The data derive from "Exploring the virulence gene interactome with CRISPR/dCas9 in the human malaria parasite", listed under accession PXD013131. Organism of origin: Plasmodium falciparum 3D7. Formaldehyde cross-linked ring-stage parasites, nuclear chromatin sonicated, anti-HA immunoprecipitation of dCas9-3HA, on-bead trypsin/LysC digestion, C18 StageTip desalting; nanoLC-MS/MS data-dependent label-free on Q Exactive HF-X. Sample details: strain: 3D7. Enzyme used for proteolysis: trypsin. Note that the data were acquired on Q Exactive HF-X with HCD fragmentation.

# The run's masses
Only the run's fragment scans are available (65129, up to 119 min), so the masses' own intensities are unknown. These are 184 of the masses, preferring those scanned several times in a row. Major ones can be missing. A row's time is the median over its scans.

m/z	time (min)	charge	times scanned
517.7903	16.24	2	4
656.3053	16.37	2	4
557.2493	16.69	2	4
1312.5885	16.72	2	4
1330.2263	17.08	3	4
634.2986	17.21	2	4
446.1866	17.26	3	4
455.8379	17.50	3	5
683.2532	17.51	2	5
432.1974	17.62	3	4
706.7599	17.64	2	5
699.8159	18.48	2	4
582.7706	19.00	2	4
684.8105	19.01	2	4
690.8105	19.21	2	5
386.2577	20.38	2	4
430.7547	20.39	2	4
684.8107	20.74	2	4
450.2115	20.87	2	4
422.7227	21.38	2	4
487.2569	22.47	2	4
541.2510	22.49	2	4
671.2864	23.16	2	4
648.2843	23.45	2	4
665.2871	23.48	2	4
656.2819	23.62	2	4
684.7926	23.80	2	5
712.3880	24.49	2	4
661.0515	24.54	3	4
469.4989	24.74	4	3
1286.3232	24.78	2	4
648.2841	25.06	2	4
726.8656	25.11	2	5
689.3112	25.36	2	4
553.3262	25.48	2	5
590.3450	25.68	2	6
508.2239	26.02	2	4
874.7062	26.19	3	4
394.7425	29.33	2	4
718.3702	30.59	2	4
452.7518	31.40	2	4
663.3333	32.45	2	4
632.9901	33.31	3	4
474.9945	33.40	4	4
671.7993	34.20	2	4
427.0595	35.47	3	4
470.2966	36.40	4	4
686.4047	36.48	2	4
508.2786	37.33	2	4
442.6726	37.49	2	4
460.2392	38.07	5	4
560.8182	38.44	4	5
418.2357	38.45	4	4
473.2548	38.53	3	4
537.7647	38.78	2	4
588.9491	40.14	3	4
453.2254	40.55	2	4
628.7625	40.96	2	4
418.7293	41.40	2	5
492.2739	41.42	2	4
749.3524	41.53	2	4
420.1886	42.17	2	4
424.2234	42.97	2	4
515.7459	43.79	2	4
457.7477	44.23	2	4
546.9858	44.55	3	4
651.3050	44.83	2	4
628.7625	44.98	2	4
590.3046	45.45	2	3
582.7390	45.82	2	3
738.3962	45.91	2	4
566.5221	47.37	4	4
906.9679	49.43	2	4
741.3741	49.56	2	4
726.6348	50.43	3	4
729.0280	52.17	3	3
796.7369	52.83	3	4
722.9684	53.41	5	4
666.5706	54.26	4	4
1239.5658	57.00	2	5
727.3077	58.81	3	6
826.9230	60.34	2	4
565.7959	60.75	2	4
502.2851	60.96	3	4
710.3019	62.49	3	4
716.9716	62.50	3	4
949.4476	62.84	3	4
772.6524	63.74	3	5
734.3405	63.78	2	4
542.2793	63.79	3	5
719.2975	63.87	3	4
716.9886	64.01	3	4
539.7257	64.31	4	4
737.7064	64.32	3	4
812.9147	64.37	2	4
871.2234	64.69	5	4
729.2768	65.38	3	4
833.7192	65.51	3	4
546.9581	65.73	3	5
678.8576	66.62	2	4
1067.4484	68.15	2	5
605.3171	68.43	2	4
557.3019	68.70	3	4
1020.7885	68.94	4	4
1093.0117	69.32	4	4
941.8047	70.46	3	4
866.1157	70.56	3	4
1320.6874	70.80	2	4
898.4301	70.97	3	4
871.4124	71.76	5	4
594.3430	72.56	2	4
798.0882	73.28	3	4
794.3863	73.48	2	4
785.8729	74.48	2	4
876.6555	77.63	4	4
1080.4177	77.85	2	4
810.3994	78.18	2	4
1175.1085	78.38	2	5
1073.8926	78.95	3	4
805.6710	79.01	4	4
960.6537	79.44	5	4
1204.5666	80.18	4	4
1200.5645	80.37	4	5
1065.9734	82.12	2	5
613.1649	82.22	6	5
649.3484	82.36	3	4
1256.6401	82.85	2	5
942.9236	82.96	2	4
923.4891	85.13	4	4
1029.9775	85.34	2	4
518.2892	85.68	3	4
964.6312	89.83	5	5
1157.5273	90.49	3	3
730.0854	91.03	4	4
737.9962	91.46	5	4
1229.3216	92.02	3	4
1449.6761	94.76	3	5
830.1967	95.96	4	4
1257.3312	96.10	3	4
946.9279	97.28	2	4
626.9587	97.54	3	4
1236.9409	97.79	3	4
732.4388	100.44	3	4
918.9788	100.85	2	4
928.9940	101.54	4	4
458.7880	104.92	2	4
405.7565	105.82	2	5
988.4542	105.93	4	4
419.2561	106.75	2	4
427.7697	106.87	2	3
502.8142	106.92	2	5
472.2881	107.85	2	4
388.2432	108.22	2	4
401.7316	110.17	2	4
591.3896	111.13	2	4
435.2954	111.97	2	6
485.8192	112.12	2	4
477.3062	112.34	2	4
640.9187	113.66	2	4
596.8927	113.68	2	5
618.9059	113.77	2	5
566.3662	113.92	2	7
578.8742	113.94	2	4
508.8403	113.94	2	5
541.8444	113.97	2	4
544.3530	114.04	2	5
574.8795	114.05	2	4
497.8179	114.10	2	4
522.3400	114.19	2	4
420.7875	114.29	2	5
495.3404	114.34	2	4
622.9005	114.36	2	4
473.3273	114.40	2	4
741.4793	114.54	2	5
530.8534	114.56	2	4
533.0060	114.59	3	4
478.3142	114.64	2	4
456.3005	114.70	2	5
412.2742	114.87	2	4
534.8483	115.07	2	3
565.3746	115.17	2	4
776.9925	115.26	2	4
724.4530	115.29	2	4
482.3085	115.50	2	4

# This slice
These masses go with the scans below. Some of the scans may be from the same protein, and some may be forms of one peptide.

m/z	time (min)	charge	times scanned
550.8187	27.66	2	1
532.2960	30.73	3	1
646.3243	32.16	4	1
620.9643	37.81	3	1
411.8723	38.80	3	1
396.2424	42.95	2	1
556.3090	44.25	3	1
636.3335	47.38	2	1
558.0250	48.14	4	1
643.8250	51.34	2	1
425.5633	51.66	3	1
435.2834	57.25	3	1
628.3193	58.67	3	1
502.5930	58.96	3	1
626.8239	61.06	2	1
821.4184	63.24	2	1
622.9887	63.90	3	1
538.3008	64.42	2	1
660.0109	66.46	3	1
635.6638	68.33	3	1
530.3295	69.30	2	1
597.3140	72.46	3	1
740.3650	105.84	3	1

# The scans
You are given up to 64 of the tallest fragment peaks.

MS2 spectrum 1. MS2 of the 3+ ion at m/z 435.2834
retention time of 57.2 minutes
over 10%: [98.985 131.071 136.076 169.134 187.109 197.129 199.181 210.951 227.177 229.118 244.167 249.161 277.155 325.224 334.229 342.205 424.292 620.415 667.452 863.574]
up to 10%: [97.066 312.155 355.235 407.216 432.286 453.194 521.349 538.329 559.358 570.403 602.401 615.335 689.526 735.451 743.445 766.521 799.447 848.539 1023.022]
Ranked matches:
1. IIDVPVPVKVPK	high, 99%
Protein: Inner membrane complex protein 1f, putative (PF3D7_1351700, A0A5K1K988)
Peak labels: 199.181 (a2), 227.177 (b2), 244.167 (y2), 312.155 (internal DVP), 325.224 (y3-H2O), 334.229 (y6++), 342.205 (b3), 424.292 (internal VPVK), 432.286 (y8++), 521.349 (internal PVPVK), 538.329 (b5), 570.403 (y5), 620.415 (internal PVPVKV), 667.452 (y6), 766.521 (y7), 863.574 (y8)

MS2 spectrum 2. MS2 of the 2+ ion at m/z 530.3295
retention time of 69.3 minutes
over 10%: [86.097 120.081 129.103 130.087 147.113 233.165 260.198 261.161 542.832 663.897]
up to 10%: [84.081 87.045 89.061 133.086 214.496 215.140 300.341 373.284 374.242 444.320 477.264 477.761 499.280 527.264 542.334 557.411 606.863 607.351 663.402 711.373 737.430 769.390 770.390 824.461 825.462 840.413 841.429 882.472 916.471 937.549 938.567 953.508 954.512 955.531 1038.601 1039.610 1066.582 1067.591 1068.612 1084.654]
Ranked matches: no peptide assigned

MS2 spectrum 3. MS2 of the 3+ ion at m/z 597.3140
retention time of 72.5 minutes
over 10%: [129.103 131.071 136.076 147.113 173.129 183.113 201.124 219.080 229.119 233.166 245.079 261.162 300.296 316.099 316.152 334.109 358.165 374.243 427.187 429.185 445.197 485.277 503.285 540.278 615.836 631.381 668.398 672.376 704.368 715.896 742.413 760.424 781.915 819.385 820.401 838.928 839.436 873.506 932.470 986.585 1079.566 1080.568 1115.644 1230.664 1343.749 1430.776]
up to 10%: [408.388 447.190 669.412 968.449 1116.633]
Ranked matches:
1. IDMSLDELIEKENIK	high, 99%
Protein: RNA-binding protein, putative (PF3D7_0929200, C0H570)
Peak labels: 129.103 (y1-H2O), 147.113 (y1), 201.124 (a2), 219.080 (internal MS), 229.119 (b2), 245.079 (internal DE), 316.099 (internal DMS-H2O), 316.152 (internal SLD), 334.109 (internal DMS), 358.165 (internal LDE), 374.243 (y3), 429.185 (b4-H2O), 445.197 (internal SLDE), 447.190 (b4), 485.277 (y4-H2O), 503.285 (y4), 615.836 (y10++), 631.381 (y5), 672.376 (y11++), 715.896 (y12++), 742.413 (y6-H2O), 760.424 (y6), 838.928 (y14++), 839.436 (y14++ M+1), 873.506 (y7), 986.585 (y8), 1115.644 (y9), 1230.664 (y10), 1343.749 (y11), 1430.776 (y12)

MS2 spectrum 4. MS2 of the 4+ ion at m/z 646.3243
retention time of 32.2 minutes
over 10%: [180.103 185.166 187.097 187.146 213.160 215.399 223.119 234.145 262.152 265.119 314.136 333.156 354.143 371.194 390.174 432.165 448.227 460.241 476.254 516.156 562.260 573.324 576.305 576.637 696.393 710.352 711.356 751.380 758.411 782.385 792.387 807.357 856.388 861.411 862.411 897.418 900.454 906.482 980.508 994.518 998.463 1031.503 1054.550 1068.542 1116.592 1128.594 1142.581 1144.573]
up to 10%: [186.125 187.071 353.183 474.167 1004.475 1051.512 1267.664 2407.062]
Ranked matches:
1. LM[Oxidation]ELHTDPKEESGKNVNALPESK	fairly high, 90%
Protein: Small ribosomal subunit protein eS1 (RPS3A, O97313)
Peak labels: 234.145 (y2), 314.136 (internal TDP), 354.143 (internal HTD), 371.194 (y7-NH3++), 390.174 (b3), 460.241 (y4), 573.324 (y5), 576.305 (y16+++), 576.637 (y16+++ M+1), 751.380 (y14++), 758.411 (y7), 792.387 (b7-CH4SO), 856.388 (b7)

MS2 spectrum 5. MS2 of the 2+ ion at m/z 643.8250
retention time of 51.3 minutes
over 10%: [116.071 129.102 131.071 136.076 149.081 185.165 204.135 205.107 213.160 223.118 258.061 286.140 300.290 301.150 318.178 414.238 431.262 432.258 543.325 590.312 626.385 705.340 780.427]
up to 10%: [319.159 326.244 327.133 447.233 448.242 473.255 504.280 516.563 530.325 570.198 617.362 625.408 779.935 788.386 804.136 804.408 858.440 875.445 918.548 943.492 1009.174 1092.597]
Ranked matches:
1. FKEVLYYNNP	fairly high, 90%
Protein: Ras-related protein Rab-5B (RAB5b, Q76NM7)
Peak labels: 116.071 (y1), 136.076 (immonium Y), 327.133 (y3-NH3), 504.280 (b4), 617.362 (b5), 780.427 (b6), 943.492 (b7)

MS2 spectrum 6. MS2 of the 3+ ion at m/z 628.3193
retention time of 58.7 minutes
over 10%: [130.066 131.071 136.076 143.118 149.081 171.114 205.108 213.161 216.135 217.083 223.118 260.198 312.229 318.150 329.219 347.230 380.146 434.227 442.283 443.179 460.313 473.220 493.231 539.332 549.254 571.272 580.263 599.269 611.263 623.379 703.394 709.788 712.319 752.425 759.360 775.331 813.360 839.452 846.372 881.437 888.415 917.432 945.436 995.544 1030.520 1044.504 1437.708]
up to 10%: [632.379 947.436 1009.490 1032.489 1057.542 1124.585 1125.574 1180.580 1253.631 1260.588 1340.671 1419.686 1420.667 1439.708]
Ranked matches:
1. VAM[Oxidation]KPSEEGVSEYLSKL	high, 99%
Protein: 2-Cys peroxiredoxin (tpx1, Q9N699)
Peak labels: 136.076 (immonium Y), 143.118 (a2), 171.114 (b2), 216.135 (internal SK), 217.083 (internal SE), 260.198 (y2), 318.150 (b3), 329.219 (y3-H2O), 347.230 (y3), 380.146 (internal SEY), 443.179 (internal PSEE), 460.313 (y4), 473.220 (b9++), 493.231 (internal SEYL), 599.269 (internal PSEEGV), 623.379 (y5), 712.319 (b13++), 752.425 (y6), 839.452 (y7), 881.437 (b9-CH4SO), 888.415 (b8), 945.436 (b9), 995.544 (y9), 1044.504 (b10), 1124.585 (y10), 1253.631 (y11), 1260.588 (b12), 1340.671 (y12), 1437.708 (y13)

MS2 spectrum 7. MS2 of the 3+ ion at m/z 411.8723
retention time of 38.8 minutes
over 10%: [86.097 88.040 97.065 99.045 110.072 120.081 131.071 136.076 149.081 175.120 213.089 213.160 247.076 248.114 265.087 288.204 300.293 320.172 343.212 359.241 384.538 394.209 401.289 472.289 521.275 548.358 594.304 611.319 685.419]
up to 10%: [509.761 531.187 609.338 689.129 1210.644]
Ranked matches:
1. QSDAM[Oxidation]HFLLR	high, 99%
Protein: Ribosomal protein L15 (PF3D7_0415900, C0H4A6)
Peak labels: 86.097 (immonium L/I), 88.040 (immonium D), 110.072 (immonium H), 120.081 (immonium F), 175.120 (y1), 288.204 (y2), 343.212 (y5++), 401.289 (y3), 509.761 (y8++), 531.187 (b5-H2O), 548.358 (y4), 685.419 (y5)

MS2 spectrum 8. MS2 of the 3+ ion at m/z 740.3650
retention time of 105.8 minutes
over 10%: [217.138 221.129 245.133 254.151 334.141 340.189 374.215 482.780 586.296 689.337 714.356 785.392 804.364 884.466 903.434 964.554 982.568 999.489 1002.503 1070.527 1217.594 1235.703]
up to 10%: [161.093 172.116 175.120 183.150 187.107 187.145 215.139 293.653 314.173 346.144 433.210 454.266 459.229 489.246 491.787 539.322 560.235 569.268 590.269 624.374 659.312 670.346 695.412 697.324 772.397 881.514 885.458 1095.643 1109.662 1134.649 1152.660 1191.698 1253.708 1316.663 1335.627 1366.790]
Ranked matches:
1. MLVDMVDVVFADVAQPDQAR	high, 99%
Protein: rRNA 2'-O-methyltransferase fibrillarin (PF3D7_1407100, Q8IM23)
Peak labels: 175.120 (y1), 217.138 (a2), 245.133 (b2), 293.653 (y5++), 314.173 (internal VDV), 334.141 (internal FAD), 346.144 (internal VDM), 374.215 (y3), 433.210 (internal VFAD), 459.229 (b4), 489.246 (y4), 569.268 (y5-NH3), 586.296 (y5), 590.269 (b5), 689.337 (b6), 697.324 (y6-NH3), 714.356 (y6), 785.392 (y7), 804.364 (b7), 884.466 (y8), 903.434 (b8), 999.489 (y9), 1002.503 (b9), 1070.527 (y10), 1217.594 (y11), 1316.663 (y12), 1335.627 (b12)

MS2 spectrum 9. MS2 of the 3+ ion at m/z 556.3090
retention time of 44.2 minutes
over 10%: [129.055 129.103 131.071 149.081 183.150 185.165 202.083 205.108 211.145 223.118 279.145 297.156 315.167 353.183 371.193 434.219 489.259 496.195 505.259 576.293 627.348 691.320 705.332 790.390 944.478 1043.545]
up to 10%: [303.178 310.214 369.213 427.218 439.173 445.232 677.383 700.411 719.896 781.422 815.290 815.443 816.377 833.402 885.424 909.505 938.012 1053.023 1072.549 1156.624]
Ranked matches:
1. SNIVPIVEDARQPTK	high, 99%
Protein: rRNA 2'-O-methyltransferase fibrillarin (PF3D7_1407100, Q8IM23)
Peak labels: 129.103 (y1-H2O), 202.083 (b2), 297.156 (b3-H2O), 310.214 (internal IVP), 315.167 (b3), 627.348 (y11++), 700.411 (y6), 815.443 (y7), 944.478 (y8), 1043.545 (y9), 1156.624 (y10)

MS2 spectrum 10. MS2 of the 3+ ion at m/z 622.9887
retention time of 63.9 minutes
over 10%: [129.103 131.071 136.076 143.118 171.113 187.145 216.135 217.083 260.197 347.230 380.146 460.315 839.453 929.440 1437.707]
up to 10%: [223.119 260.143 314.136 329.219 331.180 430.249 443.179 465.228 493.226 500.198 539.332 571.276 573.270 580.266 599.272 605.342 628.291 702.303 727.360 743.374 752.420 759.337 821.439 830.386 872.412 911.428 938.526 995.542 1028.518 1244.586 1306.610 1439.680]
Against scan 6, the neutral mass is about 15.99 Da lighter. Recurring here: scan 6's b2, y2, y3, y4, y6, y7, y9 and y13. Moved by the same mass, divided by the ion's charge: that scan's b8 to 872.412, b9 to 929.440, b9++ to 465.228, b10 to 1028.518, b12 to 1244.586.
Ranked matches:
1. VAMKPSEEGVSEYLSKL	high, 99%
Protein: 2-Cys peroxiredoxin (tpx1, Q9N699)
Peak labels: 136.076 (immonium Y), 143.118 (a2), 171.113 (b2), 216.135 (internal SK), 217.083 (internal SE), 260.143 (internal MK), 260.197 (y2), 314.136 (internal PSE), 329.219 (y3-H2O), 331.180 (internal AMK), 347.230 (y3), 380.146 (internal SEY), 430.249 (b4), 443.179 (internal PSEE), 460.315 (y4), 465.228 (b9++), 500.198 (internal PSEEG), 599.272 (internal PSEEGV), 743.374 (b7), 752.420 (y6), 821.439 (y7-H2O), 839.453 (y7), 872.412 (b8), 911.428 (b9-H2O), 929.440 (b9), 938.526 (y8), 995.542 (y9), 1028.518 (b10), 1244.586 (b12), 1437.707 (y13)

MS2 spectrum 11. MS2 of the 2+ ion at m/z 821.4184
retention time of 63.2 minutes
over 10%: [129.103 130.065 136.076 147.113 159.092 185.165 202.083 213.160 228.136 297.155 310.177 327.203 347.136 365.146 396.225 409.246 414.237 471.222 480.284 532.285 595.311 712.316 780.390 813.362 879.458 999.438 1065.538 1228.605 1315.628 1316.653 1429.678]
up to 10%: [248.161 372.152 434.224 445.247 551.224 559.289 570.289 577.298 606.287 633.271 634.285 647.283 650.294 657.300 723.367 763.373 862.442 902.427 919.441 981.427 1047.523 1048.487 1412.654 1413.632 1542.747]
Ranked matches:
1. VLNSYWVGQDAVYK	high, 99%
Protein: Ribosomal protein L15 (PF3D7_0415900, C0H4A6)
Peak labels: 129.103 (y1-H2O), 136.076 (immonium Y), 147.113 (y1), 159.092 (immonium W), 185.165 (a2), 202.083 (internal NS), 213.160 (b2), 228.136 (internal LN), 310.177 (y2), 327.203 (b3), 347.136 (internal NSY-H2O), 365.146 (internal NSY), 372.152 (internal GQDA), 396.225 (b4-H2O), 409.246 (y3), 414.237 (b4), 480.284 (y4), 551.224 (internal NSYW), 559.289 (b5-H2O), 577.298 (b5), 595.311 (y5), 606.287 (y10-NH3++), 723.367 (y6), 763.373 (b6), 780.390 (y7), 862.442 (b7), 879.458 (y8), 1047.523 (b9), 1065.538 (y9), 1228.605 (y10), 1315.628 (y11), 1412.654 (y12-NH3), 1429.678 (y12), 1542.747 (y13)

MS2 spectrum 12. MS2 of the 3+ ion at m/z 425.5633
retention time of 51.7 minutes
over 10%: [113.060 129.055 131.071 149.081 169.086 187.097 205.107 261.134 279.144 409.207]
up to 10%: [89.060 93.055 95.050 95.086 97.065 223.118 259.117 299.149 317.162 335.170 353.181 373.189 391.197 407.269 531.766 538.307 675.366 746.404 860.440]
Ranked matches:
1. IVAMNAHMFLK	fairly high, 90%
Protein: rRNA 2'-O-methyltransferase fibrillarin (PF3D7_1407100, Q8IM23)
Peak labels: 407.269 (y3), 531.766 (y9++), 538.307 (y4), 675.366 (y5), 746.404 (y6), 860.440 (y7)

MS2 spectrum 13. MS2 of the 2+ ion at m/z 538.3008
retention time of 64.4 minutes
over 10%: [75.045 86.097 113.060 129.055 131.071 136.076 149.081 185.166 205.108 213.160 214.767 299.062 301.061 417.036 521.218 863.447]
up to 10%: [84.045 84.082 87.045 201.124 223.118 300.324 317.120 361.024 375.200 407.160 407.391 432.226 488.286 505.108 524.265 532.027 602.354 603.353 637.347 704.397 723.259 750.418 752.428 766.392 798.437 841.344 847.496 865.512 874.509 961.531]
Ranked matches:
1. IVPELYWR	fairly high, 95%
Protein: Sodium/hydrogen exchanger (PF3D7_1303500, Q8IET0)
Peak labels: 84.045 (immonium E-H2O), 86.097 (immonium L/I), 136.076 (immonium Y), 185.166 (a2), 213.160 (b2), 432.226 (y6++), 524.265 (y3), 637.347 (y4), 766.392 (y5), 863.447 (y6)

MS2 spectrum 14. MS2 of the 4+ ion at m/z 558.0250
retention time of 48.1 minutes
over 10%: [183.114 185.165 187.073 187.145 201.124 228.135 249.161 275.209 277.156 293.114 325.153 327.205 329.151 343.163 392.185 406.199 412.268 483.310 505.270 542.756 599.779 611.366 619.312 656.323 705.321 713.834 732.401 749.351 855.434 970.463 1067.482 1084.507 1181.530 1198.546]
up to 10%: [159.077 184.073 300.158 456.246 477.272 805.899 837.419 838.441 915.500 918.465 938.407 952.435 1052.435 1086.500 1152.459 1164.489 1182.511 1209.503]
Ranked matches:
1. IYEVNLADLNNDEDQAHKK	high, 99%
Protein: Small ribosomal subunit protein eS1 (RPS3A, O97313)
Peak labels: 159.077 (internal AD-CO), 187.073 (internal AD), 228.135 (internal NL), 249.161 (a2), 275.209 (y2), 277.156 (b2), 293.114 (internal YE), 300.158 (internal LAD), 325.153 (internal EVN-H2O), 327.205 (internal VNL), 343.163 (internal EVN), 392.185 (internal YEV), 406.199 (b3), 412.268 (y3), 456.246 (internal EVNL), 477.272 (a4), 483.310 (y4), 505.270 (b4), 542.756 (y9++), 599.779 (y10++), 611.366 (y5), 619.312 (b5), 656.323 (y11++), 705.321 (y12-NH3++), 713.834 (y12++), 732.401 (b6), 749.351 (y13++), 805.899 (y14++), 837.419 (y7-H2O), 855.434 (y7), 918.465 (b8), 970.463 (y8), 1067.482 (y9-NH3), 1084.507 (y9), 1181.530 (y10-NH3), 1198.546 (y10)

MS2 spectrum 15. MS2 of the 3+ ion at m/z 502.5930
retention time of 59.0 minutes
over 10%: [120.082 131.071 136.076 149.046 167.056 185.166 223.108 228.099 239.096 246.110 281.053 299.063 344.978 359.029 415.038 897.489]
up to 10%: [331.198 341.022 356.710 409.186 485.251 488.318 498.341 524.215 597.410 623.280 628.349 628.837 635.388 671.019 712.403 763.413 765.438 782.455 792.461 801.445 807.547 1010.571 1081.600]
Ranked matches:
1. SYSSAIDFFNVKK	high, 99%
Protein: Uncharacterized protein (PF3D7_1135400, Q8II11)
Peak labels: 120.082 (immonium F), 136.076 (immonium Y), 223.108 (a2), 228.099 (internal SSA-H2O), 246.110 (internal SSA), 409.186 (internal FFN), 488.318 (y4), 524.215 (internal DFFN), 628.349 (y11++), 635.388 (y5), 765.438 (y6-NH3), 782.455 (y6), 897.489 (y7), 1010.571 (y8), 1081.600 (y9)

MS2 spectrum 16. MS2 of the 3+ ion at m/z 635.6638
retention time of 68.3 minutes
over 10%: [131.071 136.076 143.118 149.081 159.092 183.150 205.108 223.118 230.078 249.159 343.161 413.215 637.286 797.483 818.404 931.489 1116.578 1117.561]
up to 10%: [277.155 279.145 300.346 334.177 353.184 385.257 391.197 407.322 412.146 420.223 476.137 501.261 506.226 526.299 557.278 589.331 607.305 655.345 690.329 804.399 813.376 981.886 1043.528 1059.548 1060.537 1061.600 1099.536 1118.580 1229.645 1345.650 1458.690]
Ranked matches:
1. GLYINDIGQIYEIHEK	high, 99%
Protein: Transcription elongation factor SPT5, putative (PF3D7_0610900, C6KSV4)
Peak labels: 136.076 (immonium Y), 143.118 (a2), 230.078 (internal ND), 249.159 (internal LY-CO), 277.155 (internal LY), 334.177 (b3), 343.161 (internal IND), 391.197 (internal YIN), 413.215 (y3), 506.226 (internal YIND), 526.299 (y4), 655.345 (y5), 818.404 (y6), 931.489 (y7), 1059.548 (y8), 1099.536 (y9-NH3), 1116.578 (y9), 1229.645 (y10)

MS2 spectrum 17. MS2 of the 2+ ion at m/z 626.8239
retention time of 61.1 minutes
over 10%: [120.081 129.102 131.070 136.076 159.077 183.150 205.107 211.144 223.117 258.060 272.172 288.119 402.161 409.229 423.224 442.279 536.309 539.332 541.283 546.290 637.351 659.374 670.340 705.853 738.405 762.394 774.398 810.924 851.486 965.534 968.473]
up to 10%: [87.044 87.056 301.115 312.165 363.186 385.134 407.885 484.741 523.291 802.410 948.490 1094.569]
Ranked matches:
1. TGENITTLFEK	high, 99%
Protein: Ras-related protein Rab-5B (RAB5b, Q76NM7)
Peak labels: 87.056 (immonium N), 120.081 (immonium F), 129.102 (y1-H2O), 159.077 (b2), 288.119 (b3), 301.115 (internal GEN), 385.134 (b4-NH3), 402.161 (b4), 423.224 (y3), 536.309 (y4), 637.351 (y5), 738.405 (y6), 851.486 (y7), 948.490 (y8-NH3), 965.534 (y8), 1094.569 (y9)

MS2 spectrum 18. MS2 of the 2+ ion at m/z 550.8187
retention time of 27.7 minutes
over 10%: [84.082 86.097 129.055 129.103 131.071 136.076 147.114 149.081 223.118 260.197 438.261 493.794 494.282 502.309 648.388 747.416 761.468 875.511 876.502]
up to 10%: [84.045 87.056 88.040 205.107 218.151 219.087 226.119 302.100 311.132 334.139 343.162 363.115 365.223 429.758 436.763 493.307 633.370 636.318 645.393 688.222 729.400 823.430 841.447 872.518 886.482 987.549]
Ranked matches:
1. IDNLQKEIK	fairly high, 90%
Protein: Nuclear segregation protein (PF3D7_0617200, C6KT13)
Peak labels: 84.045 (immonium E-H2O), 84.082 (immonium K-NH3), 86.097 (immonium L/I), 87.056 (immonium N), 88.040 (immonium D), 129.103 (y1-H2O), 147.114 (y1), 260.197 (y2), 343.162 (b3), 436.763 (y7++), 494.282 (y8++), 645.393 (y5), 823.430 (b7-H2O), 841.447 (b7), 872.518 (y7), 987.549 (y8)

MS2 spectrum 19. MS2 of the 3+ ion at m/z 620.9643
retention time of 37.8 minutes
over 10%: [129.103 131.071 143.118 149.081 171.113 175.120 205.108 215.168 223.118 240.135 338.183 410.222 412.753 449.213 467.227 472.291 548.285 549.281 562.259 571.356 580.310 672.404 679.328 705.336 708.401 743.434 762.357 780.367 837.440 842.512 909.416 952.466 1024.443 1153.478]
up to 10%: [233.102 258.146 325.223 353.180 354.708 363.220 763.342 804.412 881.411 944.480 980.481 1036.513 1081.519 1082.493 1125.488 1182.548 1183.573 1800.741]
Ranked matches:
1. RYEVMTEDEKIEYR	high, 99%
Protein: rRNA 2'-O-methyltransferase fibrillarin (PF3D7_1407100, Q8IM23)
Peak labels: 175.120 (y1), 240.135 (internal EK-H2O), 258.146 (internal EK), 338.183 (y2), 354.708 (y5++), 410.222 (y6-H2O++), 449.213 (b3), 467.227 (y3), 548.285 (b4), 580.310 (y4), 679.328 (b5), 708.401 (y5), 762.357 (b12++), 763.342 (b6-NH3), 780.367 (b6), 837.440 (y6), 909.416 (b7), 952.466 (y7), 1024.443 (b8), 1081.519 (y8), 1125.488 (a9), 1153.478 (b9), 1182.548 (y9)

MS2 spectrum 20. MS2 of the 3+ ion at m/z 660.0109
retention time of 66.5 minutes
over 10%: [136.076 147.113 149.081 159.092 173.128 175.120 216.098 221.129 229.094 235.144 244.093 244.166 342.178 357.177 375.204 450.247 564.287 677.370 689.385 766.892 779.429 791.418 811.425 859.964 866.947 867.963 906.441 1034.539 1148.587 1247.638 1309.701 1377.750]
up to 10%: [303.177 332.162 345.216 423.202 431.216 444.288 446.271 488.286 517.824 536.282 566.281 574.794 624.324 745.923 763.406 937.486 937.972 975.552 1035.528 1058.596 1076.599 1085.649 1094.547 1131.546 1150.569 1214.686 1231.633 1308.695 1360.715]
Ranked matches:
1. NELFNLVNKDNINFQR	high, 99%
Protein: Inner membrane complex protein 1f, putative (PF3D7_1351700, A0A5K1K988)
Peak labels: 175.120 (y1), 216.098 (a2), 244.093 (b2), 303.177 (y2), 342.178 (internal NIN), 357.177 (b3), 375.204 (internal LFN), 450.247 (y3), 488.286 (internal LFNL), 564.287 (y4), 566.281 (y9-NH3++), 574.794 (y9++), 624.324 (y10++), 677.370 (y5), 791.418 (y6), 811.425 (y13++), 867.963 (y14++), 906.441 (y7), 1034.539 (y8), 1131.546 (y9-NH3), 1148.587 (y9), 1247.638 (y10), 1360.715 (y11)

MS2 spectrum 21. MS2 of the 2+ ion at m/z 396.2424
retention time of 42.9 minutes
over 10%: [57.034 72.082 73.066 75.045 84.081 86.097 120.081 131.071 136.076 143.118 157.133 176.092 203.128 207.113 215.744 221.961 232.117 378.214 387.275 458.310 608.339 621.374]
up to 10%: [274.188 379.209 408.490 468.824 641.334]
Ranked matches:
1. GIYAIVR	medium, 80%
2. none of these	very low, 20%
Protein: Transcription elongation factor SPT5, putative (PF3D7_0610900, C6KSV4), if the peptide is right
Peak labels: 72.082 (immonium V), 86.097 (immonium L/I), 136.076 (immonium Y), 143.118 (a2), 274.188 (y2), 387.275 (y3), 458.310 (y4), 621.374 (y5)

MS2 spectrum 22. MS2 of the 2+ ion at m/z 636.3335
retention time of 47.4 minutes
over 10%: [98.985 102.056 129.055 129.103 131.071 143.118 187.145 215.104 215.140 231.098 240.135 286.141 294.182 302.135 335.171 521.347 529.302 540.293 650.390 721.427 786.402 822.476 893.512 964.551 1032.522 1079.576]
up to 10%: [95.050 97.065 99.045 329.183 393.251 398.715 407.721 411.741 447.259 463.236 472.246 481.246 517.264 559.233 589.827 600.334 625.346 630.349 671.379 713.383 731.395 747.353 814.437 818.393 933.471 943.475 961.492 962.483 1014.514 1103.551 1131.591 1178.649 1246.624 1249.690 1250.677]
Ranked matches: unknown

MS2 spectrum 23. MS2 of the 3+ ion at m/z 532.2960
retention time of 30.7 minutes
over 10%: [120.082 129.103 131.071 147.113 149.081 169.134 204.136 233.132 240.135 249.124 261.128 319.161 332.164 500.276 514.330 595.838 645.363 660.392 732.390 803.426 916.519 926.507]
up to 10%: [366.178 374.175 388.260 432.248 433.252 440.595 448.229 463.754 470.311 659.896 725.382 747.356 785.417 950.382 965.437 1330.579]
Ranked matches: no peptide assigned

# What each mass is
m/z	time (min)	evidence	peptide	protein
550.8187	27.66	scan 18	IDNLQKEIK	Nuclear segregation protein (C6KT13)
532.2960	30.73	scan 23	unlabelled	-
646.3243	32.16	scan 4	LM[Oxidation]ELHTDPKEESGKNVNALPESK	RPS3A
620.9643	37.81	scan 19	RYEVMTEDEKIEYR	rRNA 2'-O-methyltransferase fibrillarin (Q8IM23)
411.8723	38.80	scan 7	QSDAM[Oxidation]HFLLR	Ribosomal protein L15 (C0H4A6)
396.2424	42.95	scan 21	GIYAIVR (uncertain)	Transcription elongation factor SPT5, putative (C6KSV4), if the peptide is right
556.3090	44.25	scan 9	SNIVPIVEDARQPTK	rRNA 2'-O-methyltransferase fibrillarin (Q8IM23)
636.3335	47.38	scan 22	unlabelled	-
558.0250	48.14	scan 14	IYEVNLADLNNDEDQAHKK	RPS3A
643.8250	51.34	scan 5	FKEVLYYNNP	RAB5b
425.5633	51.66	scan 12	IVAMNAHMFLK	rRNA 2'-O-methyltransferase fibrillarin (Q8IM23)
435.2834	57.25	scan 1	IIDVPVPVKVPK	Inner membrane complex protein 1f, putative (A0A5K1K988)
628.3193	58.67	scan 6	VAM[Oxidation]KPSEEGVSEYLSKL	tpx1
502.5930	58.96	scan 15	SYSSAIDFFNVKK	Uncharacterized protein (Q8II11)
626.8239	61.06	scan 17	TGENITTLFEK	RAB5b
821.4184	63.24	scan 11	VLNSYWVGQDAVYK	Ribosomal protein L15 (C0H4A6)
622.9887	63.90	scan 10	VAMKPSEEGVSEYLSKL	tpx1
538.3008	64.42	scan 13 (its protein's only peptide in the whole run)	IVPELYWR	Sodium/hydrogen exchanger (Q8IET0) (rests on one peptide)
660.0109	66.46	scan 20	NELFNLVNKDNINFQR	Inner membrane complex protein 1f, putative (A0A5K1K988)
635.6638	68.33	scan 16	GLYINDIGQIYEIHEK	Transcription elongation factor SPT5, putative (C6KSV4)
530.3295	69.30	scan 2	unlabelled	-
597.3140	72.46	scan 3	IDMSLDELIEKENIK	RNA-binding protein, putative (C0H570)
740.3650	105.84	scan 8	MLVDMVDVVFADVAQPDQAR	rRNA 2'-O-methyltransferase fibrillarin (Q8IM23)

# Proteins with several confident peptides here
- Scans 1 and 20: 2 peptides of Inner membrane complex protein 1f, putative (PF3D7_1351700, A0A5K1K988). These scans cover residues 774-785 and 870-885 of its 1318 residues.
- Scans 4 and 14: 2 peptides of Small ribosomal subunit protein eS1 (RPS3A, O97313). These scans cover residues 65-83 and 228-250 of its 262 residues.
- Scans 5 and 17: 2 peptides of Ras-related protein Rab-5B (RAB5b, Q76NM7). These scans cover residues 179-189 and 198-207 of its 207 residues.
- Scans 7 and 11: 2 peptides of Ribosomal protein L15 (PF3D7_0415900, C0H4A6). These scans cover residues 15-24 and 116-129 of its 205 residues.
- Scans 8, 9, 12 and 19: 4 peptides of rRNA 2'-O-methyltransferase fibrillarin (PF3D7_1407100, Q8IM23). These scans cover residues 126-139, 212-226 and 229-259 of its 318 residues.